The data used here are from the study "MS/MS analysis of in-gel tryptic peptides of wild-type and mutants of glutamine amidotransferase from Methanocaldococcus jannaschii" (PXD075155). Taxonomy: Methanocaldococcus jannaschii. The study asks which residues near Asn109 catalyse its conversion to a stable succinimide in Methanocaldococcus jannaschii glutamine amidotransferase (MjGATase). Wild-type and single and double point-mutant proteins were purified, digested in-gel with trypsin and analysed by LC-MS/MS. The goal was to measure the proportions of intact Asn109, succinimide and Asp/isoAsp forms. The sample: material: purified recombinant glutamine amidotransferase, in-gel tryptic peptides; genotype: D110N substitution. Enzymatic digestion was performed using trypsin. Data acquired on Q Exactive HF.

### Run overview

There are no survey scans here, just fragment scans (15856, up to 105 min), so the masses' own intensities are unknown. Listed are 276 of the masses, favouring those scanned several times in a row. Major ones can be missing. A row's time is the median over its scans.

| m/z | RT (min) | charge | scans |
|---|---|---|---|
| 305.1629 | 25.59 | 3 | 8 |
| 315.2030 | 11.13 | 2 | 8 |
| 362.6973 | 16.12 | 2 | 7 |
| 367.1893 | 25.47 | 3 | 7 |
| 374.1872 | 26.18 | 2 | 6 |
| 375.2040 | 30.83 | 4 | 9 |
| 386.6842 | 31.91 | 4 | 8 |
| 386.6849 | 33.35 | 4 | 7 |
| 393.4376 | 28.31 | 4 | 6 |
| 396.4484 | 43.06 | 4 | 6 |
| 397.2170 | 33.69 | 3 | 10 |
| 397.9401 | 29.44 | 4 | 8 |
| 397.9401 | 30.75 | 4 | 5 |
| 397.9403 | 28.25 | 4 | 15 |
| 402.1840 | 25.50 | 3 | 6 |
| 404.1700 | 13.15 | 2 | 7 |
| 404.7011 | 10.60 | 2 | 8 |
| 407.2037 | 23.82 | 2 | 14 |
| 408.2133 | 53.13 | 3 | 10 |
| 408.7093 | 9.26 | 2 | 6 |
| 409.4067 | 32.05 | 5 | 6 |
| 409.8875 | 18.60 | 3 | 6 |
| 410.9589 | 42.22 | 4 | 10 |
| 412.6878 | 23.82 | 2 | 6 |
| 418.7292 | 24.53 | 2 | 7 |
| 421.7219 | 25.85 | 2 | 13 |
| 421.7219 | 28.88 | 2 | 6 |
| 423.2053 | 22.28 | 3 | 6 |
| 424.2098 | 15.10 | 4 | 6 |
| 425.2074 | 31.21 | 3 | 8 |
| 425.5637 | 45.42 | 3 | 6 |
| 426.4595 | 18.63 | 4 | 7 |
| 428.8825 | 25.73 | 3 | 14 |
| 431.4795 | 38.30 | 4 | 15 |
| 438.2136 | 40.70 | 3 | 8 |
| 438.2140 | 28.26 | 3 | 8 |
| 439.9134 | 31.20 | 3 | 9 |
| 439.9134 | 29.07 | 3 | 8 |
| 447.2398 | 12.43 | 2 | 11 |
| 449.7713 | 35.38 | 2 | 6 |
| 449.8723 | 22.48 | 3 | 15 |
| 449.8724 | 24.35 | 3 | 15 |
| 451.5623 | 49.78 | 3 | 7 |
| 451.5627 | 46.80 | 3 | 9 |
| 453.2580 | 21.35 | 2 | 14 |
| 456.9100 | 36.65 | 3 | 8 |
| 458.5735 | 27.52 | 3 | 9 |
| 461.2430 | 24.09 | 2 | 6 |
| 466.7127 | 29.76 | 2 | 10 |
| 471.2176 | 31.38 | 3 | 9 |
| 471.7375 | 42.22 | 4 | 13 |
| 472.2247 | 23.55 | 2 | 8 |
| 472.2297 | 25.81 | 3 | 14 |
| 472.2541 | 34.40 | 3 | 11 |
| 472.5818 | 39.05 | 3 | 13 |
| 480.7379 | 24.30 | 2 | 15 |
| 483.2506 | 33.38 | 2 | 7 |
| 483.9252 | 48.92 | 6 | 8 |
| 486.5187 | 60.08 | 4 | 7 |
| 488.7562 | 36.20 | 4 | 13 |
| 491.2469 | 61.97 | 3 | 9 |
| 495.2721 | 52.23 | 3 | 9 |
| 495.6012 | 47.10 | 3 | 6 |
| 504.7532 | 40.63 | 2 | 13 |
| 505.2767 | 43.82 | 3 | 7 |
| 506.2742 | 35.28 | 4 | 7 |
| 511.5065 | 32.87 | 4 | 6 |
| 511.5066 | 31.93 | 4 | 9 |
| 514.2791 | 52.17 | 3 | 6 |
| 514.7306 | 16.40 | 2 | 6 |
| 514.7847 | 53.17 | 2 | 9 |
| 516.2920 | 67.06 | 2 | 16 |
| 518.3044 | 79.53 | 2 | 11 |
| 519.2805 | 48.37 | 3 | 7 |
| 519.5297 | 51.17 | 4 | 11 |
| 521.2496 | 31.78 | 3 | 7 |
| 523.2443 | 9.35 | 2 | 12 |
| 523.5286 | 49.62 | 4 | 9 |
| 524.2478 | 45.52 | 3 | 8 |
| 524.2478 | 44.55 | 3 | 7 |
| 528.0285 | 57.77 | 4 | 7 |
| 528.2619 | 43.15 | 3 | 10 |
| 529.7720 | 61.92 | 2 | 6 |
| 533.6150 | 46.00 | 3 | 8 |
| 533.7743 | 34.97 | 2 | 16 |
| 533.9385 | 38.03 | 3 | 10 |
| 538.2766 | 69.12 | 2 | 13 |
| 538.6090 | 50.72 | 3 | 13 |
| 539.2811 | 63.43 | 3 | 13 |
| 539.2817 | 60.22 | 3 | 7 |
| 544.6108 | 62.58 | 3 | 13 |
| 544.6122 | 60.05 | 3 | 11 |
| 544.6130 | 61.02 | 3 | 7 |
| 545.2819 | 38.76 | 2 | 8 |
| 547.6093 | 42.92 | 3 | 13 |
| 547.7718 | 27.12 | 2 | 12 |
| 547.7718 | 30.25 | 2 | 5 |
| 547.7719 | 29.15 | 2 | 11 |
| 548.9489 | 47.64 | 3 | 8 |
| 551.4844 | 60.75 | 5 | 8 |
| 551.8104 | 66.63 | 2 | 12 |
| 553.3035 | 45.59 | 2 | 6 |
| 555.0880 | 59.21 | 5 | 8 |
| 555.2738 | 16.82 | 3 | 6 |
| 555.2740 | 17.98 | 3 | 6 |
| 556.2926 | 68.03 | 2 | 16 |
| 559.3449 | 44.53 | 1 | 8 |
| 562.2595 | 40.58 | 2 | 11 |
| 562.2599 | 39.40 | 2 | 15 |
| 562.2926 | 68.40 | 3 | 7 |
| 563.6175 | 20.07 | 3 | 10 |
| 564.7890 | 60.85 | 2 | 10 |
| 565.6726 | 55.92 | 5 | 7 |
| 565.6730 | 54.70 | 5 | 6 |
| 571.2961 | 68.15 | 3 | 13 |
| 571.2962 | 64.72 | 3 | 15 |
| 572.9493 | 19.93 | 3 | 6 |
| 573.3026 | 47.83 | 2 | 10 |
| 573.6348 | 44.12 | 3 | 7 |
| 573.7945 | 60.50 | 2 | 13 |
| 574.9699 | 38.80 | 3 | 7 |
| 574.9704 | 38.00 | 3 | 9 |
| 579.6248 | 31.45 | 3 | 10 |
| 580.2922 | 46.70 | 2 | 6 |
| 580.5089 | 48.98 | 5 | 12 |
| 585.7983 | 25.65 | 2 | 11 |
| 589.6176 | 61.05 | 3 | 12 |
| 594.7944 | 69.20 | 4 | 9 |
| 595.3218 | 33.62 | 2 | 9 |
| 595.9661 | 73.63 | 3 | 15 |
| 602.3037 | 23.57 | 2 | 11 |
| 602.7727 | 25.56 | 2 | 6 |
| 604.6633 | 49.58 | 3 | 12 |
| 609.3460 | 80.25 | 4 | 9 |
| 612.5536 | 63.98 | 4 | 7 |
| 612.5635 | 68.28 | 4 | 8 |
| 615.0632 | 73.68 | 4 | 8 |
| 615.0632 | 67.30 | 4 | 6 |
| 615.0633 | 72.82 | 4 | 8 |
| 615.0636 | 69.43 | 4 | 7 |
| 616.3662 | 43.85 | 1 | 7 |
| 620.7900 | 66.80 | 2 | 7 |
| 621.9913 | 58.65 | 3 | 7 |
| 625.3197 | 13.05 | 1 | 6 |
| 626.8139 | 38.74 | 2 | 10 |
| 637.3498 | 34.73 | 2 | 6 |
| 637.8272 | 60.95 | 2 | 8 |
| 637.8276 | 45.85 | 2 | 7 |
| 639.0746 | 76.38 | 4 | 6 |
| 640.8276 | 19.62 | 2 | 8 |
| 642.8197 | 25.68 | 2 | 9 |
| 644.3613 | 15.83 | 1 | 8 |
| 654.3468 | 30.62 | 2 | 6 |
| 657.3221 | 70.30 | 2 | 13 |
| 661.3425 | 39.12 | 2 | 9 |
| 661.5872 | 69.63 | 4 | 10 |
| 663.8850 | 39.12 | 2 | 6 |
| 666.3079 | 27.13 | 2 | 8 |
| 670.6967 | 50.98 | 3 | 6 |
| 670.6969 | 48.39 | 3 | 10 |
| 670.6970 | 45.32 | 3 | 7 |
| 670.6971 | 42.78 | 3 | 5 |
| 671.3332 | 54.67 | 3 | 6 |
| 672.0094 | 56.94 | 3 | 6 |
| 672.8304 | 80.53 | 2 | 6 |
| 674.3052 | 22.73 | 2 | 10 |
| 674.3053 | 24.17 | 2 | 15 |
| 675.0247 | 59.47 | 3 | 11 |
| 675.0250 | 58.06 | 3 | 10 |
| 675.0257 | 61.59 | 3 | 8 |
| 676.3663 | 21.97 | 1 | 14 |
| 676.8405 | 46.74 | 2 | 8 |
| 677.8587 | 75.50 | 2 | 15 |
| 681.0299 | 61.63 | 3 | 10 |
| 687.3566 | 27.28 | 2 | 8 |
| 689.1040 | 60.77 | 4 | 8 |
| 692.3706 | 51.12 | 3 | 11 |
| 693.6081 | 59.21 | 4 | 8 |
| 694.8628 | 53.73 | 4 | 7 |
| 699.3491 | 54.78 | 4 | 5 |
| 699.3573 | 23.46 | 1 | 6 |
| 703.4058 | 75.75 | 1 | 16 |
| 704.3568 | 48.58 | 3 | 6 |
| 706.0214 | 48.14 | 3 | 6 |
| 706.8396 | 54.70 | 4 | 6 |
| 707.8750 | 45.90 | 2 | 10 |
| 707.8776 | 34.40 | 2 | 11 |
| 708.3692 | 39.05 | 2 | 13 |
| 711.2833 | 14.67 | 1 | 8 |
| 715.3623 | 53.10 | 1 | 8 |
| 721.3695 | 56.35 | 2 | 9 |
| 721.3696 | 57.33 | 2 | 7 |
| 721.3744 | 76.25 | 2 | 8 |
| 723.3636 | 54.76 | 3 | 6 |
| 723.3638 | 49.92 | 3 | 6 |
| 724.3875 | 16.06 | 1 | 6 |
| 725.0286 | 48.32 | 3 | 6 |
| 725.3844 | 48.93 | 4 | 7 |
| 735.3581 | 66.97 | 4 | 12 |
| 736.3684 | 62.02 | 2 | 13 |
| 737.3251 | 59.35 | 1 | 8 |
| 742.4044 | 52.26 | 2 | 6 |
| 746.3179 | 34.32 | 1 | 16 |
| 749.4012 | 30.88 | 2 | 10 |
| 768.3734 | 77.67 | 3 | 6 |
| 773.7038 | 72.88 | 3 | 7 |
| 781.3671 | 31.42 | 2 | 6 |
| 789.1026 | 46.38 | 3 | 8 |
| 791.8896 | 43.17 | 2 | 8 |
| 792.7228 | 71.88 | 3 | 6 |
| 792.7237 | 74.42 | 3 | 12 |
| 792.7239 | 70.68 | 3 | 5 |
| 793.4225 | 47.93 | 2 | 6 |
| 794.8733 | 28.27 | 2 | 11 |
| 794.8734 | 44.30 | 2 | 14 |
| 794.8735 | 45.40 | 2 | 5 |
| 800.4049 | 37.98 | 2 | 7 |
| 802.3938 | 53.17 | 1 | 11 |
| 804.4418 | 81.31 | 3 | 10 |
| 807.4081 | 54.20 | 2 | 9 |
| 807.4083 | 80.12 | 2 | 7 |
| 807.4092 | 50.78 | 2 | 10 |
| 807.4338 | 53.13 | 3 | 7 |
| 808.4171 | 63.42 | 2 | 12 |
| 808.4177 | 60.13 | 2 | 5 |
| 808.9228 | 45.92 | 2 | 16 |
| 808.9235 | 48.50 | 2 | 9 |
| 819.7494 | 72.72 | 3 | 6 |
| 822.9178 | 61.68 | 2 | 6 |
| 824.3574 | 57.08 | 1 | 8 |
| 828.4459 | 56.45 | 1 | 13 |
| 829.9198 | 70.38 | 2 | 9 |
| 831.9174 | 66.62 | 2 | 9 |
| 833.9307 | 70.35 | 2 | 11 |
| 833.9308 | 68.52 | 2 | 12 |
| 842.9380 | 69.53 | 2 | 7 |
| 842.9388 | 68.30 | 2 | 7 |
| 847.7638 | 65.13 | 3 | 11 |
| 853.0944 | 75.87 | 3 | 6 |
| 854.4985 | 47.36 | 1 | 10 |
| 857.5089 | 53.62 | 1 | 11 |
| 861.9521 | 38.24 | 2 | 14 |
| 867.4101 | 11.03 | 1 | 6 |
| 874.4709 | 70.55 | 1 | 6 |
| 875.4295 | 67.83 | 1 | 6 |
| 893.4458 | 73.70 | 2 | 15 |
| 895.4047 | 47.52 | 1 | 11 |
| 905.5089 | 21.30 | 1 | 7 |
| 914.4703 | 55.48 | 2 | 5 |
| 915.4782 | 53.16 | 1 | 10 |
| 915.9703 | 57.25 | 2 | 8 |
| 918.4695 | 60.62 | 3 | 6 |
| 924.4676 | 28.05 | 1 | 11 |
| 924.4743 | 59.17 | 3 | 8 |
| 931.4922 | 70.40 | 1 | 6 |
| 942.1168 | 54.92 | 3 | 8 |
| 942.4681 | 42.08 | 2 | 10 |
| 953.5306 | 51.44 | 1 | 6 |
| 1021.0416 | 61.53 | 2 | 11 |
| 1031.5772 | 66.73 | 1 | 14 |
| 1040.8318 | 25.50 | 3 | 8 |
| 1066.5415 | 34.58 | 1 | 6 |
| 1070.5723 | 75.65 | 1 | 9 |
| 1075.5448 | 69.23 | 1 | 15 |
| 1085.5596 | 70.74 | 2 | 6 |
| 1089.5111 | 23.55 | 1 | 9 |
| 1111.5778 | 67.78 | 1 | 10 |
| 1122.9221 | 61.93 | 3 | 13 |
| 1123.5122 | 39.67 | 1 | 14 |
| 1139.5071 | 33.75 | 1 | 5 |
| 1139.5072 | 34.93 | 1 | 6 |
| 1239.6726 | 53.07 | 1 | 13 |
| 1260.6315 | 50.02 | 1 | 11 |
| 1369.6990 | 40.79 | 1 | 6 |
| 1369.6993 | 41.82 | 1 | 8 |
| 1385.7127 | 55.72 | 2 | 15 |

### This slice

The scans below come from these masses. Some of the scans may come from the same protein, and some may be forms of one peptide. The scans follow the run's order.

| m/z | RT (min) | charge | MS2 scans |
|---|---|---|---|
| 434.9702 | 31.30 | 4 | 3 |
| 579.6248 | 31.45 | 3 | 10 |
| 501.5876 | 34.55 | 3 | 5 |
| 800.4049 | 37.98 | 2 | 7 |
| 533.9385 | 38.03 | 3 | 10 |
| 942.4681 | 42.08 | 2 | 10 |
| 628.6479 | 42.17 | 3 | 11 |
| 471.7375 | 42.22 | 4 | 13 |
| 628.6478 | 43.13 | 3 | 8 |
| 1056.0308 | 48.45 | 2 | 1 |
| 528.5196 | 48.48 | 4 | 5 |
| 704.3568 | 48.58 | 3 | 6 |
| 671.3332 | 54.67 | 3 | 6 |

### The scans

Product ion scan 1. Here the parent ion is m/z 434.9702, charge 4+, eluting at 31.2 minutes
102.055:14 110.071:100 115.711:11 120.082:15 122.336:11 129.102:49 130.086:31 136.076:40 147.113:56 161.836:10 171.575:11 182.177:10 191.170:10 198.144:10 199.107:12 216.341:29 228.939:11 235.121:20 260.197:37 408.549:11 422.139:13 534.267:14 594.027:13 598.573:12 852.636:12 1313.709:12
Interpretation: HPEVAHTEYGNEILK (90%)
Source protein: GMP synthase [glutamine-hydrolyzing] subunit A (guaAA, Q58970)
Fragment matches:
102.055 14 imm. E
110.071 100 imm. H
115.711 11 ?
120.082 15 ?
122.336 11 ?
129.102 49 y1-H2O
130.086 31 y1-NH3
136.076 40 imm. Y
147.113 56 y1
161.836 10 ?
171.575 11 ?
182.177 10 ?
191.170 10 ?
198.144 10 ?
199.107 12 ?
216.341 29 ?
228.939 11 ?
235.121 20 b2
260.197 37 y2
408.549 11 ?
422.139 13 ?
534.267 14 b5
594.027 13 ?
598.573 12 ?
852.636 12 ?
1313.709 12 ?

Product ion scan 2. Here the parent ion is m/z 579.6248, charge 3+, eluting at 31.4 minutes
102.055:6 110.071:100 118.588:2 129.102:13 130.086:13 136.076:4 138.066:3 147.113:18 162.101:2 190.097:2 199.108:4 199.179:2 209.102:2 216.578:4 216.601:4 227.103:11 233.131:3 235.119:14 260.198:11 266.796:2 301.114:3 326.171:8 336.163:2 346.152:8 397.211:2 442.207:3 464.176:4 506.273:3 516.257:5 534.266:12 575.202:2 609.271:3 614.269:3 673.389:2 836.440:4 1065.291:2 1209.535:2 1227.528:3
The same neutral mass as scan 1, in a different charge state and at about the same time. Recurring here: that scan's b2, b5, y1 and y2.
Interpretation: HPEVAHTEYGNEILK (99%)
Source protein: GMP synthase [glutamine-hydrolyzing] subunit A (guaAA, Q58970)
Fragment matches:
102.055 6 imm. E
110.071 100 imm. H
118.588 2 ?
129.102 13 y1-H2O
130.086 13 y1-NH3
136.076 4 imm. Y
138.066 3 ?
147.113 18 y1
162.101 2 ?
190.097 2 ?
199.108 4 PE-CO internal
199.179 2 ?
209.102 2 AH internal
216.578 4 ?
216.601 4 ?
227.103 11 PE internal
233.131 3 ?
235.119 14 b2
260.198 11 y2
266.796 2 ?
301.114 3 GNE internal
326.171 8 PEV internal
336.163 2 b6++
346.152 8 b3-H2O
397.211 2 PEVA internal
442.207 3 b8-H2O++
464.176 4 EYGN internal
506.273 3 a5
516.257 5 b5-H2O
534.266 12 b5
575.202 2 ?
609.271 3 b11-H2O++
614.269 3 ?
673.389 2 y6
836.440 4 y7
1065.291 2 ?
1209.535 2 ?
1227.528 3 ?

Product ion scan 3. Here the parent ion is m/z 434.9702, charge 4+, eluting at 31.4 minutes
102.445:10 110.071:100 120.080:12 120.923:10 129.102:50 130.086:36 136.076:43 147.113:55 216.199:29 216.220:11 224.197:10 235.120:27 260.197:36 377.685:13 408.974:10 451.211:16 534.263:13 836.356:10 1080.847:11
The same precursor as scan 1 and at about the same time. Shared peaks include that scan's b2, b5, y1 and y2.
Interpretation: HPEVAHTEYGNEILK (90%)
Source protein: GMP synthase [glutamine-hydrolyzing] subunit A (guaAA, Q58970)
Fragment matches:
102.445 10 ?
110.071 100 imm. H
120.080 12 ?
120.923 10 ?
129.102 50 y1-H2O
130.086 36 y1-NH3
136.076 43 imm. Y
147.113 55 y1
216.199 29 ?
216.220 11 ?
224.197 10 ?
235.120 27 b2
260.197 36 y2
377.685 13 b7-H2O++
408.974 10 ?
451.211 16 b8++
534.263 13 b5
836.356 10 ?
1080.847 11 ?

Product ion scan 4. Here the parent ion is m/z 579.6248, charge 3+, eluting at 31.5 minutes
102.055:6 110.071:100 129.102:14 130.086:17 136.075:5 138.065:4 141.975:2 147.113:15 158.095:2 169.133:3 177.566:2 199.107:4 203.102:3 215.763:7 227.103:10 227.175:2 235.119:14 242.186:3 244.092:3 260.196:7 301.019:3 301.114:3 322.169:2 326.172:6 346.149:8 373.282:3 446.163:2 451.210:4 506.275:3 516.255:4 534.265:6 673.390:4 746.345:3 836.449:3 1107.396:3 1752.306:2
The same precursor as scan 2 and at about the same time. The peaks in common include scan 2's b2, b5, y1, y2, y6 and y7.
Interpretation: HPEVAHTEYGNEILK (99%)
Source protein: GMP synthase [glutamine-hydrolyzing] subunit A (guaAA, Q58970)
Fragment matches:
102.055 6 imm. E
110.071 100 imm. H
129.102 14 y1-H2O
130.086 17 y1-NH3
136.075 5 imm. Y
138.065 4 ?
141.975 2 ?
147.113 15 y1
158.095 2 ?
169.133 3 ?
177.566 2 ?
199.107 4 PE-CO internal
203.102 3 ?
215.763 7 ?
227.103 10 PE internal
227.175 2 IL internal
235.119 14 b2
242.186 3 y2-H2O
244.092 3 NE internal
260.196 7 y2
301.019 3 ?
301.114 3 GNE internal
322.169 2 ?
326.172 6 PEV internal
346.149 8 b3-H2O
373.282 3 y3
446.163 2 ?
451.210 4 b8++
506.275 3 a5
516.255 4 b5-H2O
534.265 6 b5
673.390 4 y6
746.345 3 ?
836.449 3 y7
1107.396 3 ?
1752.306 2 ?

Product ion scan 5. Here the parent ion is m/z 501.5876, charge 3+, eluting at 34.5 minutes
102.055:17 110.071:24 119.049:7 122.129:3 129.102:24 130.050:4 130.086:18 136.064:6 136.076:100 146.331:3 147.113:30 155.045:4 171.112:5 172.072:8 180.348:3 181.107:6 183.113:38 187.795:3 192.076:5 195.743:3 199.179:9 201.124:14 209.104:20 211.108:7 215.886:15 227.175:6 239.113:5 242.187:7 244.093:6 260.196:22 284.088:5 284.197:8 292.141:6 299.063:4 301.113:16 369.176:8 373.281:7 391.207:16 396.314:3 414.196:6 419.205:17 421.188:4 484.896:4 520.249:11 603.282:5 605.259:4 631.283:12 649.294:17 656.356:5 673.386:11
Against scan 2, this peptide measures about 234.11 Da lighter. The peaks in common include that scan's y1, y2 and y6.
Interpretation: EVAHTEYGNEILK (90%)
Source protein: GMP synthase [glutamine-hydrolyzing] subunit A (guaAA, Q58970)
Fragment matches:
102.055 17 a1
110.071 24 imm. H
119.049 7 ?
122.129 3 ?
129.102 24 y1-H2O
130.050 4 ?
130.086 18 y1-NH3
136.064 6 ?
136.076 100 imm. Y
146.331 3 ?
147.113 30 y1
155.045 4 ?
171.112 5 VA internal
172.072 8 GN internal
180.348 3 ?
181.107 6 AH-CO internal
183.113 38 ?
187.795 3 ?
192.076 5 ?
195.743 3 ?
199.179 9 IL-CO internal
201.124 14 a2
209.104 20 AH internal
211.108 7 b2-H2O
215.886 15 ?
227.175 6 IL internal
239.113 5 HT internal
242.187 7 y2-H2O
244.093 6 NE internal
260.196 22 y2
284.088 5 ?
284.197 8 ?
292.141 6 ?
299.063 4 ?
301.113 16 GNE internal
369.176 8 ?
373.281 7 y3
391.207 16 ?
396.314 3 ?
414.196 6 GNEI internal
419.205 17 b4-H2O
421.188 4 ?
484.896 4 ?
520.249 11 b5-H2O
603.282 5 ?
605.259 4 ?
631.283 12 ?
649.294 17 b6-H2O
656.356 5 y6-NH3
673.386 11 y6

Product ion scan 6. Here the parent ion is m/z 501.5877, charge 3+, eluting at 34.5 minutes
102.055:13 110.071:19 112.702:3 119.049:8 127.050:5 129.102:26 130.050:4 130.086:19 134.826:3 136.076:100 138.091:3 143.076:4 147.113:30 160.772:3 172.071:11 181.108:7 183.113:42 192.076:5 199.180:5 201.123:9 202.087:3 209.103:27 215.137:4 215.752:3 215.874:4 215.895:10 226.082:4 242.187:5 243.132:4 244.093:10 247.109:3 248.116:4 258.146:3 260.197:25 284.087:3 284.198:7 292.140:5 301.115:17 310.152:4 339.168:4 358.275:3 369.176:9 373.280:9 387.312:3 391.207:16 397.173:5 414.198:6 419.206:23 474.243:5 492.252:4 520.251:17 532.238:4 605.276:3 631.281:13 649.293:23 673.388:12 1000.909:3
The same precursor as scan 5 and at about the same time. Shared peaks include scan 5's y1, y2, y3 and y6.
Interpretation: EVAHTEYGNEILK (90%)
Source protein: GMP synthase [glutamine-hydrolyzing] subunit A (guaAA, Q58970)
Fragment matches:
102.055 13 a1
110.071 19 imm. H
112.702 3 ?
119.049 8 ?
127.050 5 ?
129.102 26 y1-H2O
130.050 4 ?
130.086 19 y1-NH3
134.826 3 ?
136.076 100 imm. Y
138.091 3 ?
143.076 4 ?
147.113 30 y1
160.772 3 ?
172.071 11 GN internal
181.108 7 AH-CO internal
183.113 42 ?
192.076 5 ?
199.180 5 ?
201.123 9 a2
202.087 3 ?
209.103 27 AH internal
215.137 4 EI-CO internal
215.752 3 ?
215.874 4 ?
215.895 10 ?
226.082 4 NE-H2O internal
242.187 5 y2-H2O
243.132 4 EI internal
244.093 10 NE internal
247.109 3 ?
248.116 4 ?
258.146 3 ?
260.197 25 y2
284.087 3 ?
284.198 7 ?
292.140 5 AHT-H2O internal
301.115 17 GNE internal
310.152 4 AHT internal
339.168 4 ?
358.275 3 ?
369.176 9 ?
373.280 9 y3
387.312 3 ?
391.207 16 ?
397.173 5 ?
414.198 6 GNEI internal
419.206 23 b4-H2O
474.243 5 y8-H2O++
492.252 4 ?
520.251 17 b5-H2O
532.238 4 ?
605.276 3 ?
631.281 13 ?
649.293 23 b6-H2O
673.388 12 y6
1000.909 3 ?

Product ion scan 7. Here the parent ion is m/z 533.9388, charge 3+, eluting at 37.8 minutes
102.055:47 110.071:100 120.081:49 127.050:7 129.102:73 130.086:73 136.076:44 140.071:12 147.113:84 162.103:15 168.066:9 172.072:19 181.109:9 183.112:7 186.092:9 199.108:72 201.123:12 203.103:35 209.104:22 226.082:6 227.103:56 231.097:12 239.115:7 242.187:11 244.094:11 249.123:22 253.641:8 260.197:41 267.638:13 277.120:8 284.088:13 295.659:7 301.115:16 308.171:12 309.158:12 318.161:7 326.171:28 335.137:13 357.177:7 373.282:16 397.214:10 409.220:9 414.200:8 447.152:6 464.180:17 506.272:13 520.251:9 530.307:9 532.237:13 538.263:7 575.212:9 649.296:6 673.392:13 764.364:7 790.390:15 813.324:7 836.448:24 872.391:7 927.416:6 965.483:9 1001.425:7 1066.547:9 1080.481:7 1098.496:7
Compared with scan 6, this peptide measures about 97.05 Da heavier. Shared peaks include scan 6's y1, y2, y3 and y6.
Interpretation: PEVAHTEYGNEILK (99%)
Source protein: GMP synthase [glutamine-hydrolyzing] subunit A (guaAA, Q58970)
Fragment matches:
102.055 47 imm. E
110.071 100 imm. H
120.081 49 ?
127.050 7 ?
129.102 73 y1-H2O
130.086 73 y1-NH3
136.076 44 imm. Y
140.071 12 ?
147.113 84 y1
162.103 15 ?
168.066 9 ?
172.072 19 GN internal
181.109 9 AH-CO internal
183.112 7 ?
186.092 9 ?
199.108 72 a2
201.123 12 ?
203.103 35 TE-CO internal
209.104 22 AH internal
226.082 6 NE-H2O internal
227.103 56 b2
231.097 12 TE internal
239.115 7 HT internal
242.187 11 y2-H2O
244.094 11 NE internal
249.123 22 ?
253.641 8 ?
260.197 41 y2
267.638 13 b5++
277.120 8 ?
284.088 13 ?
295.659 7 ?
301.115 16 GNE internal
308.171 12 VAH internal
309.158 12 b6-H2O++
318.161 7 b6++
326.171 28 b3
335.137 13 YGN internal
357.177 7 NEI internal
373.282 16 y3
397.214 10 b4
409.220 9 VAHT internal
414.200 8 GNEI internal
447.152 6 ?
464.180 17 EYGN internal
506.272 13 ?
520.251 9 ?
530.307 9 ?
532.237 13 ?
538.263 7 ?
575.212 9 ?
649.296 6 ?
673.392 13 y6
764.364 7 b7
790.390 15 ?
813.324 7 ?
836.448 24 y7
872.391 7 ?
927.416 6 b8
965.483 9 y8
1001.425 7 ?
1066.547 9 y9
1080.481 7 b10-H2O
1098.496 7 b10

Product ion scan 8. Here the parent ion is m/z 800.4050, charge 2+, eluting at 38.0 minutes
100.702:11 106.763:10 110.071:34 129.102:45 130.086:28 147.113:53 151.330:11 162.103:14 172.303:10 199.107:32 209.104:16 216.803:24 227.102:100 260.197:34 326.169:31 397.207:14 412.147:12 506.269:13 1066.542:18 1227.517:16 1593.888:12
The same neutral mass as scan 7, at another charge and at about the same time. Recurring here: that scan's b2, b3, b4, y1, y2 and y9.
Interpretation: PEVAHTEYGNEILK (99%)
Source protein: GMP synthase [glutamine-hydrolyzing] subunit A (guaAA, Q58970)
Fragment matches:
100.702 11 ?
106.763 10 ?
110.071 34 imm. H
129.102 45 y1-H2O
130.086 28 y1-NH3
147.113 53 y1
151.330 11 ?
162.103 14 ?
172.303 10 ?
199.107 32 a2
209.104 16 AH internal
216.803 24 ?
227.102 100 b2
260.197 34 y2
326.169 31 b3
397.207 14 b4
412.147 12 ?
506.269 13 ?
1066.542 18 y9
1227.517 16 b11
1593.888 12 ?

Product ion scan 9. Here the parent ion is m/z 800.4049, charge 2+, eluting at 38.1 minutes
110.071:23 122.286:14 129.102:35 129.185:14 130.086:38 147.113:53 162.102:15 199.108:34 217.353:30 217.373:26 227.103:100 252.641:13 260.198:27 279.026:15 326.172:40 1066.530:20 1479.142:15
The same precursor as scan 8 and at about the same time. Shared peaks include scan 8's b2, b3, y1, y2 and y9.
Interpretation: PEVAHTEYGNEILK (90%)
Source protein: GMP synthase [glutamine-hydrolyzing] subunit A (guaAA, Q58970)
Fragment matches:
110.071 23 imm. H
122.286 14 ?
129.102 35 y1-H2O
129.185 14 ?
130.086 38 y1-NH3
147.113 53 y1
162.102 15 ?
199.108 34 a2
217.353 30 ?
217.373 26 ?
227.103 100 b2
252.641 13 ?
260.198 27 y2
279.026 15 ?
326.172 40 b3
1066.530 20 y9
1479.142 15 ?

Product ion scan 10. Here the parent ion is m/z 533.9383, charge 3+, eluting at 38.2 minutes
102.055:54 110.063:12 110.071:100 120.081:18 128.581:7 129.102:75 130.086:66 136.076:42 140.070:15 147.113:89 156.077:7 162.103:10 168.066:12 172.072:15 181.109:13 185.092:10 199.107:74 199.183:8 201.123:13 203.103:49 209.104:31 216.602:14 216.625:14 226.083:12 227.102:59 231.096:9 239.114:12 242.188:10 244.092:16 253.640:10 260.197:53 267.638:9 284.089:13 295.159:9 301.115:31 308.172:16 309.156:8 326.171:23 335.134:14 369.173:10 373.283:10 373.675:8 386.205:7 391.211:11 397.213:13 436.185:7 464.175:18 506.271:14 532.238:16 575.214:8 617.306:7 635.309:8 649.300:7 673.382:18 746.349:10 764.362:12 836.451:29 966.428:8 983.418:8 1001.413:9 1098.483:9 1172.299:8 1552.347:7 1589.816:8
The same precursor as scan 7 and at about the same time. Shared peaks include that scan's b5++, b7, b10, y1, y2, y3, y6 and y7.
Interpretation: PEVAHTEYGNEILK (99%)
Source protein: GMP synthase [glutamine-hydrolyzing] subunit A (guaAA, Q58970)
Fragment matches:
102.055 54 imm. E
110.063 12 ?
110.071 100 imm. H
120.081 18 ?
128.581 7 ?
129.102 75 y1-H2O
130.086 66 y1-NH3
136.076 42 imm. Y
140.070 15 ?
147.113 89 y1
156.077 7 ?
162.103 10 ?
168.066 12 ?
172.072 15 GN internal
181.109 13 AH-CO internal
185.092 10 ?
199.107 74 a2
199.183 8 ?
201.123 13 ?
203.103 49 TE-CO internal
209.104 31 AH internal
216.602 14 ?
216.625 14 ?
226.083 12 NE-H2O internal
227.102 59 b2
231.096 9 TE internal
239.114 12 HT internal
242.188 10 y2-H2O
244.092 16 NE internal
253.640 10 ?
260.197 53 y2
267.638 9 b5++
284.089 13 ?
295.159 9 ?
301.115 31 GNE internal
308.172 16 VAH internal
309.156 8 b6-H2O++
326.171 23 b3
335.134 14 YGN internal
369.173 10 ?
373.283 10 y3
373.675 8 b7-H2O++
386.205 7 ?
391.211 11 ?
397.213 13 b4
436.185 7 ?
464.175 18 EYGN internal
506.271 14 ?
532.238 16 ?
575.214 8 ?
617.306 7 b6-H2O
635.309 8 b6
649.300 7 ?
673.382 18 y6
746.349 10 b7-H2O
764.362 12 b7
836.451 29 y7
966.428 8 b9-H2O
983.418 8 ?
1001.413 9 ?
1098.483 9 b10
1172.299 8 ?
1552.347 7 ?
1589.816 8 ?

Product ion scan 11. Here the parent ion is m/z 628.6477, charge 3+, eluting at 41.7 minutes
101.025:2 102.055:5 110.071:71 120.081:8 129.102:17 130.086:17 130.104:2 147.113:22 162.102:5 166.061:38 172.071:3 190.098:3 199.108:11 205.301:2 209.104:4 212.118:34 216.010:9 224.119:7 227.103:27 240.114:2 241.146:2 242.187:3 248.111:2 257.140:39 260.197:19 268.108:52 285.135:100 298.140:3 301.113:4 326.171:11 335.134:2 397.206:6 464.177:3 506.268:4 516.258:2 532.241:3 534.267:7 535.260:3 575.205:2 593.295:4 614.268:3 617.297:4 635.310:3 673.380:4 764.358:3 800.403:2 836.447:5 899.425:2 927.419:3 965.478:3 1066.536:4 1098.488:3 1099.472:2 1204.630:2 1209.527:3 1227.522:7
Relative to scan 2, this peptide measures about 147.07 Da heavier. The peaks in common include that scan's y1, y2, y6 and y7.
Interpretation: FHPEVAHTEYGNEILK (90%)
Source protein: GMP synthase [glutamine-hydrolyzing] subunit A (guaAA, Q58970)
Fragment matches:
101.025 2 ?
102.055 5 imm. E
110.071 71 imm. H
120.081 8 imm. F
129.102 17 y1-H2O
130.086 17 y1-NH3
130.104 2 y1-H2O M+1
147.113 22 y1
162.102 5 ?
166.061 38 ?
172.071 3 GN internal
190.098 3 ?
199.108 11 PE-CO internal
205.301 2 ?
209.104 4 AH internal
212.118 34 ?
216.010 9 ?
224.119 7 ?
227.103 27 PE internal
240.114 2 ?
241.146 2 ?
242.187 3 y2-H2O
248.111 2 ?
257.140 39 a2
260.197 19 y2
268.108 52 ?
285.135 100 b2
298.140 3 ?
301.113 4 GNE internal
326.171 11 PEV internal
335.134 2 YGN internal
397.206 6 PEVA internal
464.177 3 EYGN internal
506.268 4 ?
516.258 2 ?
532.241 3 ?
534.267 7 PEVAH internal
535.260 3 ?
575.205 2 ?
593.295 4 y10-H2O++
614.268 3 ?
617.297 4 ?
635.310 3 PEVAHT internal
673.380 4 y6
764.358 3 ?
800.403 2 y14++
836.447 5 y7
899.425 2 ?
927.419 3 ?
965.478 3 y8
1066.536 4 y9
1098.488 3 ?
1099.472 2 ?
1204.630 2 ?
1209.527 3 ?
1227.522 7 ?

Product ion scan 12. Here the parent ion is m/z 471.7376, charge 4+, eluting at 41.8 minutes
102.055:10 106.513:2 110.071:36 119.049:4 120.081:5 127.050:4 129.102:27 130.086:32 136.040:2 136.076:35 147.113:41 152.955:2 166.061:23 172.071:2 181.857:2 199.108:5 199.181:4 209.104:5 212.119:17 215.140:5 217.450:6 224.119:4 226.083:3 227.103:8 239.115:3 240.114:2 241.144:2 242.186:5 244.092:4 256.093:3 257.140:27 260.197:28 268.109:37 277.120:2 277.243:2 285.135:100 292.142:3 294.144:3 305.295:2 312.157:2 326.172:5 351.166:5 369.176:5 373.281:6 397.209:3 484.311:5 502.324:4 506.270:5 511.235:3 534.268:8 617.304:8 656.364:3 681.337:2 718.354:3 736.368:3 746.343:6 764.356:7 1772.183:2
The same neutral mass as scan 11, at another charge and at about the same time. The peaks in common include scan 11's b2, y1 and y2.
Interpretation: FHPEVAHTEYGNEILK (90%)
Source protein: GMP synthase [glutamine-hydrolyzing] subunit A (guaAA, Q58970)
Fragment matches:
102.055 10 imm. E
106.513 2 ?
110.071 36 imm. H
119.049 4 ?
120.081 5 imm. F
127.050 4 ?
129.102 27 y1-H2O
130.086 32 y1-NH3
136.040 2 ?
136.076 35 imm. Y
147.113 41 y1
152.955 2 ?
166.061 23 ?
172.071 2 GN internal
181.857 2 ?
199.108 5 PE-CO internal
199.181 4 ?
209.104 5 AH internal
212.119 17 ?
215.140 5 ?
217.450 6 ?
224.119 4 ?
226.083 3 NE-H2O internal
227.103 8 PE internal
239.115 3 HT internal
240.114 2 ?
241.144 2 ?
242.186 5 y2-H2O
244.092 4 NE internal
256.093 3 ?
257.140 27 a2
260.197 28 y2
268.109 37 ?
277.120 2 ?
277.243 2 ?
285.135 100 b2
292.142 3 ?
294.144 3 ?
305.295 2 ?
312.157 2 ?
326.172 5 PEV internal
351.166 5 ?
369.176 5 ?
373.281 6 y3
397.209 3 PEVA internal
484.311 5 y4-H2O
502.324 4 y4
506.270 5 ?
511.235 3 b4
534.268 8 PEVAH internal
617.304 8 ?
656.364 3 y6-NH3
681.337 2 b6
718.354 3 ?
736.368 3 ?
746.343 6 ?
764.356 7 ?
1772.183 2 ?

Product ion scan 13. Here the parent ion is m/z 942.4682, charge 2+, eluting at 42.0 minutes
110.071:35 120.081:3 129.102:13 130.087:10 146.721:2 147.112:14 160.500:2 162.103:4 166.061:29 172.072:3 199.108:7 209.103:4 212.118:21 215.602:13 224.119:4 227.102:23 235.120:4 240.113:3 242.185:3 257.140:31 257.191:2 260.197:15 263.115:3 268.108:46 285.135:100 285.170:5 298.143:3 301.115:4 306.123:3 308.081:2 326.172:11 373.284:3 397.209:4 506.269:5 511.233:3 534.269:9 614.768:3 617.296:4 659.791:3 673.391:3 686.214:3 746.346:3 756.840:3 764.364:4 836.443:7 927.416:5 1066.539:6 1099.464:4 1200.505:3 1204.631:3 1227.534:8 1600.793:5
The same neutral mass as scan 12, at another charge and at about the same time. Shared peaks include that scan's b2, b4, y1, y2 and y3.
Interpretation: FHPEVAHTEYGNEILK (99%)
Source protein: GMP synthase [glutamine-hydrolyzing] subunit A (guaAA, Q58970)
Fragment matches:
110.071 35 imm. H
120.081 3 imm. F
129.102 13 y1-H2O
130.087 10 y1-NH3
146.721 2 ?
147.112 14 y1
160.500 2 ?
162.103 4 ?
166.061 29 ?
172.072 3 GN internal
199.108 7 PE-CO internal
209.103 4 AH internal
212.118 21 ?
215.602 13 ?
224.119 4 ?
227.102 23 PE internal
235.120 4 HP internal
240.113 3 ?
242.185 3 y2-H2O
257.140 31 a2
257.191 2 ?
260.197 15 y2
263.115 3 ?
268.108 46 ?
285.135 100 b2
285.170 5 ?
298.143 3 ?
301.115 4 GNE internal
306.123 3 ?
308.081 2 ?
326.172 11 PEV internal
373.284 3 y3
397.209 4 PEVA internal
506.269 5 ?
511.233 3 b4
534.269 9 PEVAH internal
614.768 3 ?
617.296 4 ?
659.791 3 ?
673.391 3 y6
686.214 3 ?
746.346 3 ?
756.840 3 ?
764.364 4 ?
836.443 7 y7
927.416 5 ?
1066.539 6 y9
1099.464 4 ?
1200.505 3 ?
1204.631 3 ?
1227.534 8 ?
1600.793 5 ?

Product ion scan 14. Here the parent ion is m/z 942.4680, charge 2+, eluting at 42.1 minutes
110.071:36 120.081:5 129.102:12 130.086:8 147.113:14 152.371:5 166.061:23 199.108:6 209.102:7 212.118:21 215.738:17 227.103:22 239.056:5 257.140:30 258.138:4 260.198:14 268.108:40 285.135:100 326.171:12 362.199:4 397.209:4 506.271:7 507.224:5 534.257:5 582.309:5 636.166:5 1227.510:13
The same neutral mass as scan 12, at another charge and at about the same time. The peaks in common include that scan's b2, y1 and y2.
Interpretation: FHPEVAHTEYGNEILK (60%)
Source protein: GMP synthase [glutamine-hydrolyzing] subunit A (guaAA, Q58970), if the peptide is right
Fragment matches:
110.071 36 imm. H
120.081 5 imm. F
129.102 12 y1-H2O
130.086 8 y1-NH3
147.113 14 y1
152.371 5 ?
166.061 23 ?
199.108 6 PE-CO internal
209.102 7 AH internal
212.118 21 ?
215.738 17 ?
227.103 22 PE internal
239.056 5 ?
257.140 30 a2
258.138 4 ?
260.198 14 y2
268.108 40 ?
285.135 100 b2
326.171 12 PEV internal
362.199 4 ?
397.209 4 PEVA internal
506.271 7 ?
507.224 5 ?
534.257 5 ?
582.309 5 ?
636.166 5 ?
1227.510 13 ?

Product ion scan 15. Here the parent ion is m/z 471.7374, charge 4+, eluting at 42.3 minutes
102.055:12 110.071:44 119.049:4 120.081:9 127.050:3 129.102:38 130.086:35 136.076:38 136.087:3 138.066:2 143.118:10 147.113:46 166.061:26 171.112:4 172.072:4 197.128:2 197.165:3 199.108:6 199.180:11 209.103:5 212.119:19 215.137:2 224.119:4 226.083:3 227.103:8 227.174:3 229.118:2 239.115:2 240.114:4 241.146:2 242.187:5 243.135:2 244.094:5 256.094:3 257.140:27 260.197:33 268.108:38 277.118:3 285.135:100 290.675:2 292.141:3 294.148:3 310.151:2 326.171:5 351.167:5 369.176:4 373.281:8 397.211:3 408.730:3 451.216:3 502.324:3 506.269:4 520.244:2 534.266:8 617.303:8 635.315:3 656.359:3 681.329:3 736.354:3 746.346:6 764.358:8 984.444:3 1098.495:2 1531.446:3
The same neutral mass as scan 11, in a different charge state. Shared peaks include scan 11's b2, y1 and y2.
Interpretation: FHPEVAHTEYGNEILK (90%)
Source protein: GMP synthase [glutamine-hydrolyzing] subunit A (guaAA, Q58970)
Fragment matches:
102.055 12 imm. E
110.071 44 imm. H
119.049 4 ?
120.081 9 imm. F
127.050 3 ?
129.102 38 y1-H2O
130.086 35 y1-NH3
136.076 38 imm. Y
136.087 3 ?
138.066 2 ?
143.118 10 VA-CO internal
147.113 46 y1
166.061 26 ?
171.112 4 VA internal
172.072 4 GN internal
197.128 2 ?
197.165 3 ?
199.108 6 PE-CO internal
199.180 11 IL-CO internal
209.103 5 AH internal
212.119 19 ?
215.137 2 EI-CO internal
224.119 4 ?
226.083 3 NE-H2O internal
227.103 8 PE internal
227.174 3 IL internal
229.118 2 EV internal
239.115 2 HT internal
240.114 4 ?
241.146 2 ?
242.187 5 y2-H2O
243.135 2 EI internal
244.094 5 NE internal
256.094 3 ?
257.140 27 a2
260.197 33 y2
268.108 38 ?
277.118 3 ?
285.135 100 b2
290.675 2 ?
292.141 3 AHT-H2O internal
294.148 3 ?
310.151 2 AHT internal
326.171 5 PEV internal
351.167 5 ?
369.176 4 ?
373.281 8 y3
397.211 3 PEVA internal
408.730 3 ?
451.216 3 b8-H2O++
502.324 3 y4
506.269 4 ?
520.244 2 ?
534.266 8 PEVAH internal
617.303 8 ?
635.315 3 PEVAHT internal
656.359 3 y6-NH3
681.329 3 b6
736.354 3 ?
746.346 6 ?
764.358 8 ?
984.444 3 ?
1098.495 2 ?
1531.446 3 ?

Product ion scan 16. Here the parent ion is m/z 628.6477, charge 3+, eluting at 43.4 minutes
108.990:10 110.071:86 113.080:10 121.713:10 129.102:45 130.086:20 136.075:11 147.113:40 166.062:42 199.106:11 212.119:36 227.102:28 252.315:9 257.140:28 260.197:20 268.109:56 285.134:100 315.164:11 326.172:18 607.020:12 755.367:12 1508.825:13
The same precursor as scan 11, but 2 min later. The peaks in common include scan 11's b2, y1 and y2.
Interpretation: FHPEVAHTEYGNEILK (60%)
Source protein: GMP synthase [glutamine-hydrolyzing] subunit A (guaAA, Q58970), if the peptide is right
Fragment matches:
108.990 10 ?
110.071 86 imm. H
113.080 10 ?
121.713 10 ?
129.102 45 y1-H2O
130.086 20 y1-NH3
136.075 11 imm. Y
147.113 40 y1
166.062 42 ?
199.106 11 PE-CO internal
212.119 36 ?
227.102 28 PE internal
252.315 9 ?
257.140 28 a2
260.197 20 y2
268.109 56 ?
285.134 100 b2
315.164 11 ?
326.172 18 PEV internal
607.020 12 ?
755.367 12 ?
1508.825 13 ?

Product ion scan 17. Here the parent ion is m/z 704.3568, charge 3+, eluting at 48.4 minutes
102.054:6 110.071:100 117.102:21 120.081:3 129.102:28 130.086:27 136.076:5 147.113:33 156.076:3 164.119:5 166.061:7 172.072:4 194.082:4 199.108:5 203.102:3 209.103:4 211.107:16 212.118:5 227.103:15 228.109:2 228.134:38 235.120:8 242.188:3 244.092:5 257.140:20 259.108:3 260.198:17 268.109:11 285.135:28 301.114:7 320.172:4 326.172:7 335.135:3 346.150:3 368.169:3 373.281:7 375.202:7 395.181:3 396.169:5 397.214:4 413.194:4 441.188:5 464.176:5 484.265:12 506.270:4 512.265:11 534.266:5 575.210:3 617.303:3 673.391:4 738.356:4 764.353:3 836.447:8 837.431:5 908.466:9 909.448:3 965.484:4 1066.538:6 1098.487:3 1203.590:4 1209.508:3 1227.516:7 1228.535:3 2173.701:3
Relative to scan 13, this peptide measures about 227.13 Da heavier. Recurring here: that scan's y1, y2, y3, y6, y7 and y9. Moved by the same mass: scan 13's b2 to 512.265 (b4 here), b4 to 738.356 (b6 here).
Interpretation: VQFHPEVAHTEYGNEILK (99%)
Source protein: GMP synthase [glutamine-hydrolyzing] subunit A (guaAA, Q58970)
Fragment matches:
102.054 6 imm. E
110.071 100 imm. H
117.102 21 ?
120.081 3 imm. F
129.102 28 y1-H2O
130.086 27 y1-NH3
136.076 5 imm. Y
147.113 33 y1
156.076 3 ?
164.119 5 ?
166.061 7 ?
172.072 4 GN internal
194.082 4 ?
199.108 5 PE-CO internal
203.102 3 ?
209.103 4 AH internal
211.107 16 b2-NH3
212.118 5 ?
227.103 15 PE internal
228.109 2 ?
228.134 38 b2
235.120 8 HP internal
242.188 3 y2-H2O
244.092 5 NE internal
257.140 20 FH-CO internal
259.108 3 ?
260.198 17 y2
268.109 11 ?
285.135 28 FH internal
301.114 7 GNE internal
320.172 4 ?
326.172 7 PEV internal
335.135 3 YGN internal
346.150 3 ?
368.169 3 ?
373.281 7 y3
375.202 7 b3
395.181 3 ?
396.169 5 ?
397.214 4 ?
413.194 4 QFH internal
441.188 5 ?
464.176 5 EYGN internal
484.265 12 a4
506.270 4 ?
512.265 11 b4
534.266 5 PEVAH internal
575.210 3 ?
617.303 3 ?
673.391 4 y6
738.356 4 b6
764.353 3 ?
836.447 8 y7
837.431 5 b7
908.466 9 b8
909.448 3 ?
965.484 4 y8
1066.538 6 y9
1098.487 3 ?
1203.590 4 y10
1209.508 3 ?
1227.516 7 ?
1228.535 3 ?
2173.701 3 ?

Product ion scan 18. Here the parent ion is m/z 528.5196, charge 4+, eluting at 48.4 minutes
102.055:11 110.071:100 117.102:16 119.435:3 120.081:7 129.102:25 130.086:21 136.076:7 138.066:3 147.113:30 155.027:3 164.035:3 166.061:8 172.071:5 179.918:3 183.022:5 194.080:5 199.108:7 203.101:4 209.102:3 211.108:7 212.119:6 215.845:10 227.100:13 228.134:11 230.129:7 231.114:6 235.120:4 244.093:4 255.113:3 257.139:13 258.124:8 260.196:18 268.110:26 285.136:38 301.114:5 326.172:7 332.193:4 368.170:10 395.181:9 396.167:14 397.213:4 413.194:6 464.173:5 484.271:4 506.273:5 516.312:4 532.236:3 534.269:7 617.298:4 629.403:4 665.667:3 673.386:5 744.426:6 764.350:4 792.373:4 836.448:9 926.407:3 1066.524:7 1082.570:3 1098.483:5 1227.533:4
The same neutral mass as scan 17, at another charge and at about the same time. Shared peaks include scan 17's b2, y1, y2, y6 and y7.
Interpretation: VQFHPEVAHTEYGNEILK (90%)
Source protein: GMP synthase [glutamine-hydrolyzing] subunit A (guaAA, Q58970)
Fragment matches:
102.055 11 imm. E
110.071 100 imm. H
117.102 16 ?
119.435 3 ?
120.081 7 imm. F
129.102 25 y1-H2O
130.086 21 y1-NH3
136.076 7 imm. Y
138.066 3 ?
147.113 30 y1
155.027 3 ?
164.035 3 ?
166.061 8 ?
172.071 5 ?
179.918 3 ?
183.022 5 ?
194.080 5 ?
199.108 7 ?
203.101 4 ?
209.102 3 ?
211.108 7 b2-NH3
212.119 6 ?
215.845 10 ?
227.100 13 ?
228.134 11 b2
230.129 7 ?
231.114 6 ?
235.120 4 ?
244.093 4 ?
255.113 3 ?
257.139 13 ?
258.124 8 ?
260.196 18 y2
268.110 26 ?
285.136 38 ?
301.114 5 GNE internal
326.172 7 PEV internal
332.193 4 ?
368.170 10 ?
395.181 9 ?
396.167 14 ?
397.213 4 ?
413.194 6 QFH internal
464.173 5 EYGN internal
484.271 4 ?
506.273 5 ?
516.312 4 ?
532.236 3 ?
534.269 7 PEVAH internal
617.298 4 ?
629.403 4 ?
665.667 3 ?
673.386 5 y6
744.426 6 ?
764.350 4 ?
792.373 4 ?
836.448 9 y7
926.407 3 ?
1066.524 7 ?
1082.570 3 ?
1098.483 5 ?
1227.533 4 ?

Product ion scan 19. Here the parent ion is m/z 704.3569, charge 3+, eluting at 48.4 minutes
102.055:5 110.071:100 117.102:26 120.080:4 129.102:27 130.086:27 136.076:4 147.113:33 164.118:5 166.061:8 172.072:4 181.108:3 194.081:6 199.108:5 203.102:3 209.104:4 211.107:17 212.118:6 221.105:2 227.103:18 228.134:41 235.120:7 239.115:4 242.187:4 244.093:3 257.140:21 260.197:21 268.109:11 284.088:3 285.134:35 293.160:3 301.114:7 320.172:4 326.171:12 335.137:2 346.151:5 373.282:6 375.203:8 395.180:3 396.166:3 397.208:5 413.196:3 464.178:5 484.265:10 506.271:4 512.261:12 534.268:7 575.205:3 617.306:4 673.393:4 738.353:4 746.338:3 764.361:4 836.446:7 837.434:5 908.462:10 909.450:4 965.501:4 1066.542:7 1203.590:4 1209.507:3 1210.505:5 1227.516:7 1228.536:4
Same precursor as scan 17 and at about the same time. Shared peaks include scan 17's y1, y2, y3, y6, y7, y8, y9 and y10.
Interpretation: VQFHPEVAHTEYGNEILK (99%)
Source protein: GMP synthase [glutamine-hydrolyzing] subunit A (guaAA, Q58970)
Fragment matches:
102.055 5 imm. E
110.071 100 imm. H
117.102 26 ?
120.080 4 imm. F
129.102 27 y1-H2O
130.086 27 y1-NH3
136.076 4 imm. Y
147.113 33 y1
164.118 5 ?
166.061 8 ?
172.072 4 GN internal
181.108 3 AH-CO internal
194.081 6 ?
199.108 5 PE-CO internal
203.102 3 ?
209.104 4 AH internal
211.107 17 b2-NH3
212.118 6 ?
221.105 2 HT-H2O internal
227.103 18 PE internal
228.134 41 b2
235.120 7 HP internal
239.115 4 HT internal
242.187 4 y2-H2O
244.093 3 NE internal
257.140 21 FH-CO internal
260.197 21 y2
268.109 11 ?
284.088 3 ?
285.134 35 FH internal
293.160 3 ?
301.114 7 GNE internal
320.172 4 ?
326.171 12 PEV internal
335.137 2 YGN internal
346.151 5 ?
373.282 6 y3
375.203 8 b3
395.180 3 ?
396.166 3 ?
397.208 5 PEVA internal
413.196 3 QFH internal
464.178 5 EYGN internal
484.265 10 a4
506.271 4 ?
512.261 12 b4
534.268 7 PEVAH internal
575.205 3 ?
617.306 4 ?
673.393 4 y6
738.353 4 b6
746.338 3 ?
764.361 4 ?
836.446 7 y7
837.434 5 b7
908.462 10 b8
909.450 4 ?
965.501 4 y8
1066.542 7 y9
1203.590 4 y10
1209.507 3 ?
1210.505 5 ?
1227.516 7 ?
1228.536 4 ?

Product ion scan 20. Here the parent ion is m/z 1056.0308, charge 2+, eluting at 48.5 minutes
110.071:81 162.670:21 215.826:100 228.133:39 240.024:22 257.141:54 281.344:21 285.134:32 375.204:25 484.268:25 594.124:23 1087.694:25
Interpretation: unassigned

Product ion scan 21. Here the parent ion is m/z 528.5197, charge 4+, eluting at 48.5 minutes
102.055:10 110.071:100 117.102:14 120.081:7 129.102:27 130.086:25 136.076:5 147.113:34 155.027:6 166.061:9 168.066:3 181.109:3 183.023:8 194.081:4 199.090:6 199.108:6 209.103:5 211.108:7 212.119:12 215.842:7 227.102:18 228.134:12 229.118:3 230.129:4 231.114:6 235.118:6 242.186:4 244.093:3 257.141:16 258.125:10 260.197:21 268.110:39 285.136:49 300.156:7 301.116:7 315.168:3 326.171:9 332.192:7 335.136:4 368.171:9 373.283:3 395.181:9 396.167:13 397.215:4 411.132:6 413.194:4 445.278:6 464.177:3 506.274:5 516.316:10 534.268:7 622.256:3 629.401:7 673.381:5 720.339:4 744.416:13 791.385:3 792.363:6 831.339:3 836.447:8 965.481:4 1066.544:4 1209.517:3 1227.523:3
The same precursor as scan 18 and at about the same time. Recurring here: that scan's b2, y1, y2, y6 and y7.
Interpretation: VQFHPEVAHTEYGNEILK (90%)
Source protein: GMP synthase [glutamine-hydrolyzing] subunit A (guaAA, Q58970)
Fragment matches:
102.055 10 imm. E
110.071 100 imm. H
117.102 14 ?
120.081 7 imm. F
129.102 27 y1-H2O
130.086 25 y1-NH3
136.076 5 imm. Y
147.113 34 y1
155.027 6 ?
166.061 9 ?
168.066 3 ?
181.109 3 ?
183.023 8 ?
194.081 4 ?
199.090 6 ?
199.108 6 ?
209.103 5 ?
211.108 7 b2-NH3
212.119 12 ?
215.842 7 ?
227.102 18 ?
228.134 12 b2
229.118 3 ?
230.129 4 ?
231.114 6 ?
235.118 6 ?
242.186 4 y2-H2O
244.093 3 ?
257.141 16 ?
258.125 10 ?
260.197 21 y2
268.110 39 ?
285.136 49 ?
300.156 7 EVA internal
301.116 7 GNE internal
315.168 3 ?
326.171 9 PEV internal
332.192 7 ?
335.136 4 YGN internal
368.171 9 ?
373.283 3 y3
395.181 9 ?
396.167 13 ?
397.215 4 ?
411.132 6 ?
413.194 4 QFH internal
445.278 6 ?
464.177 3 EYGN internal
506.274 5 ?
516.316 10 ?
534.268 7 PEVAH internal
622.256 3 ?
629.401 7 ?
673.381 5 y6
720.339 4 b6-H2O
744.416 13 ?
791.385 3 y14-H2O++
792.363 6 ?
831.339 3 ?
836.447 8 y7
965.481 4 y8
1066.544 4 y9
1209.517 3 ?
1227.523 3 ?

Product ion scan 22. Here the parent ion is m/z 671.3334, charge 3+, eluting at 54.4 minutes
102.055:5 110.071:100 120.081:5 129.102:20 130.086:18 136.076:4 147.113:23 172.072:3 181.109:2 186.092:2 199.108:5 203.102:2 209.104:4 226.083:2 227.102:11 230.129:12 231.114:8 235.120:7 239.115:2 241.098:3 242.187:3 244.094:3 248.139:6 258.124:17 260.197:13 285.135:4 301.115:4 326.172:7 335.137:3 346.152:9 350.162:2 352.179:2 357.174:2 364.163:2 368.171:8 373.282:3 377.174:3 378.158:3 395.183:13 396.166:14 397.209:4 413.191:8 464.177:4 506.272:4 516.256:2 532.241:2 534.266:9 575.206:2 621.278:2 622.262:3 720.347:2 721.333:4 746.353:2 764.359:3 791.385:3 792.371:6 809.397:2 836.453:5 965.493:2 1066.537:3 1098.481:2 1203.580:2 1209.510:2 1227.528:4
Against scan 17, the neutral mass is about 99.07 Da lighter. The peaks in common include that scan's y1, y2, y3, y7, y8 and y9. Shifted by that mass: that scan's b4 to 413.191 (b3 here), b8 to 809.397 (b7 here).
Interpretation: QFHPEVAHTEYGNEILK (99%)
Source protein: GMP synthase [glutamine-hydrolyzing] subunit A (guaAA, Q58970)
Fragment matches:
102.055 5 imm. E
110.071 100 imm. H
120.081 5 imm. F
129.102 20 y1-H2O
130.086 18 y1-NH3
136.076 4 imm. Y
147.113 23 y1
172.072 3 GN internal
181.109 2 AH-CO internal
186.092 2 ?
199.108 5 PE-CO internal
203.102 2 ?
209.104 4 AH internal
226.083 2 NE-H2O internal
227.102 11 PE internal
230.129 12 ?
231.114 8 ?
235.120 7 HP internal
239.115 2 HT internal
241.098 3 ?
242.187 3 y2-H2O
244.094 3 NE internal
248.139 6 a2
258.124 17 b2-H2O
260.197 13 y2
285.135 4 FH internal
301.115 4 GNE internal
326.172 7 PEV internal
335.137 3 YGN internal
346.152 9 HPE-H2O internal
350.162 2 ?
352.179 2 ?
357.174 2 NEI internal
364.163 2 HPE internal
368.171 8 ?
373.282 3 y3
377.174 3 ?
378.158 3 ?
395.183 13 b3-H2O
396.166 14 b3-NH3
397.209 4 PEVA internal
413.191 8 b3
464.177 4 EYGN internal
506.272 4 ?
516.256 2 ?
532.241 2 ?
534.266 9 PEVAH internal
575.206 2 ?
621.278 2 b5-H2O
622.262 3 b5-NH3
720.347 2 b6-H2O
721.333 4 b6-NH3
746.353 2 ?
764.359 3 ?
791.385 3 b7-H2O
792.371 6 b7-NH3
809.397 2 b7
836.453 5 y7
965.493 2 y8
1066.537 3 y9
1098.481 2 ?
1203.580 2 ?
1209.510 2 ?
1227.528 4 ?

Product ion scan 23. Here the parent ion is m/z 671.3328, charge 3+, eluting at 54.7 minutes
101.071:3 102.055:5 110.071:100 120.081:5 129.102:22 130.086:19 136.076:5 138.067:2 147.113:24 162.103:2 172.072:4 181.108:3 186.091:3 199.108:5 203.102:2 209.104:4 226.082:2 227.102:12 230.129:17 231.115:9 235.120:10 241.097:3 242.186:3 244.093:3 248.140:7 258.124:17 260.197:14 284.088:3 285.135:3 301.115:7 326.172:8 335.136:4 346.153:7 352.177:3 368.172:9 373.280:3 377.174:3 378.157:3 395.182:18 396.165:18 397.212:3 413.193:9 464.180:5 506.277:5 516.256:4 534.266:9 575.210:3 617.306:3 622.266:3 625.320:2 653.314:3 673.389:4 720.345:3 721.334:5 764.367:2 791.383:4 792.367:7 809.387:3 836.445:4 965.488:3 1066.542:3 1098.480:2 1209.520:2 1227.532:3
The same precursor as scan 22 and at about the same time. The peaks in common include scan 22's b3, b7, y1, y2, y3, y7, y8 and y9.
Interpretation: QFHPEVAHTEYGNEILK (99%)
Source protein: GMP synthase [glutamine-hydrolyzing] subunit A (guaAA, Q58970)
Fragment matches:
101.071 3 a1
102.055 5 imm. E
110.071 100 imm. H
120.081 5 imm. F
129.102 22 y1-H2O
130.086 19 y1-NH3
136.076 5 imm. Y
138.067 2 ?
147.113 24 y1
162.103 2 ?
172.072 4 GN internal
181.108 3 AH-CO internal
186.091 3 ?
199.108 5 PE-CO internal
203.102 2 ?
209.104 4 AH internal
226.082 2 NE-H2O internal
227.102 12 PE internal
230.129 17 ?
231.115 9 ?
235.120 10 HP internal
241.097 3 ?
242.186 3 y2-H2O
244.093 3 NE internal
248.140 7 a2
258.124 17 b2-H2O
260.197 14 y2
284.088 3 ?
285.135 3 FH internal
301.115 7 GNE internal
326.172 8 PEV internal
335.136 4 YGN internal
346.153 7 ?
352.177 3 ?
368.172 9 ?
373.280 3 y3
377.174 3 ?
378.157 3 ?
395.182 18 b3-H2O
396.165 18 b3-NH3
397.212 3 ?
413.193 9 b3
464.180 5 EYGN internal
506.277 5 ?
516.256 4 ?
534.266 9 PEVAH internal
575.210 3 ?
617.306 3 ?
622.266 3 b5-NH3
625.320 2 ?
653.314 3 ?
673.389 4 y6
720.345 3 b6-H2O
721.334 5 b6-NH3
764.367 2 ?
791.383 4 b7-H2O
792.367 7 b7-NH3
809.387 3 b7
836.445 4 y7
965.488 3 y8
1066.542 3 y9
1098.480 2 ?
1209.520 2 ?
1227.532 3 ?

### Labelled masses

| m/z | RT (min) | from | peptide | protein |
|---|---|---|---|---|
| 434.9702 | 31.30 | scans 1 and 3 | HPEVAHTEYGNEILK | guaAA |
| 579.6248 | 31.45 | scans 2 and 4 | HPEVAHTEYGNEILK | guaAA |
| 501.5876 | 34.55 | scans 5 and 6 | EVAHTEYGNEILK | guaAA |
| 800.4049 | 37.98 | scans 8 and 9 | PEVAHTEYGNEILK | guaAA |
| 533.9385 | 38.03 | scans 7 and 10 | PEVAHTEYGNEILK | guaAA |
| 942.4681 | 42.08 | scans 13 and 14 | FHPEVAHTEYGNEILK | guaAA |
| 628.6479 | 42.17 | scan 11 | FHPEVAHTEYGNEILK | guaAA |
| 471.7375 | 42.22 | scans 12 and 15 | FHPEVAHTEYGNEILK | guaAA |
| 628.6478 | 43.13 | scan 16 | FHPEVAHTEYGNEILK (uncertain) | guaAA, if the peptide is right |
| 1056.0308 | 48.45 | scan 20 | no label | - |
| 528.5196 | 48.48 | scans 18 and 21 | VQFHPEVAHTEYGNEILK | guaAA |
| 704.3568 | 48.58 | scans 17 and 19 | VQFHPEVAHTEYGNEILK | guaAA |
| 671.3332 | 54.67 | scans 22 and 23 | QFHPEVAHTEYGNEILK | guaAA |

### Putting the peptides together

- Scans 1, 2, 3, 4, 5, 6, 7, 8, 9, 10, 11, 12, 13, 15, 17, 18, 19, 21, 22 and 23: 6 peptides of GMP synthase [glutamine-hydrolyzing] subunit A (guaAA, Q58970). These scans cover residues 160-177 of its 188 residues. Scans 14 and 16 may belong here too.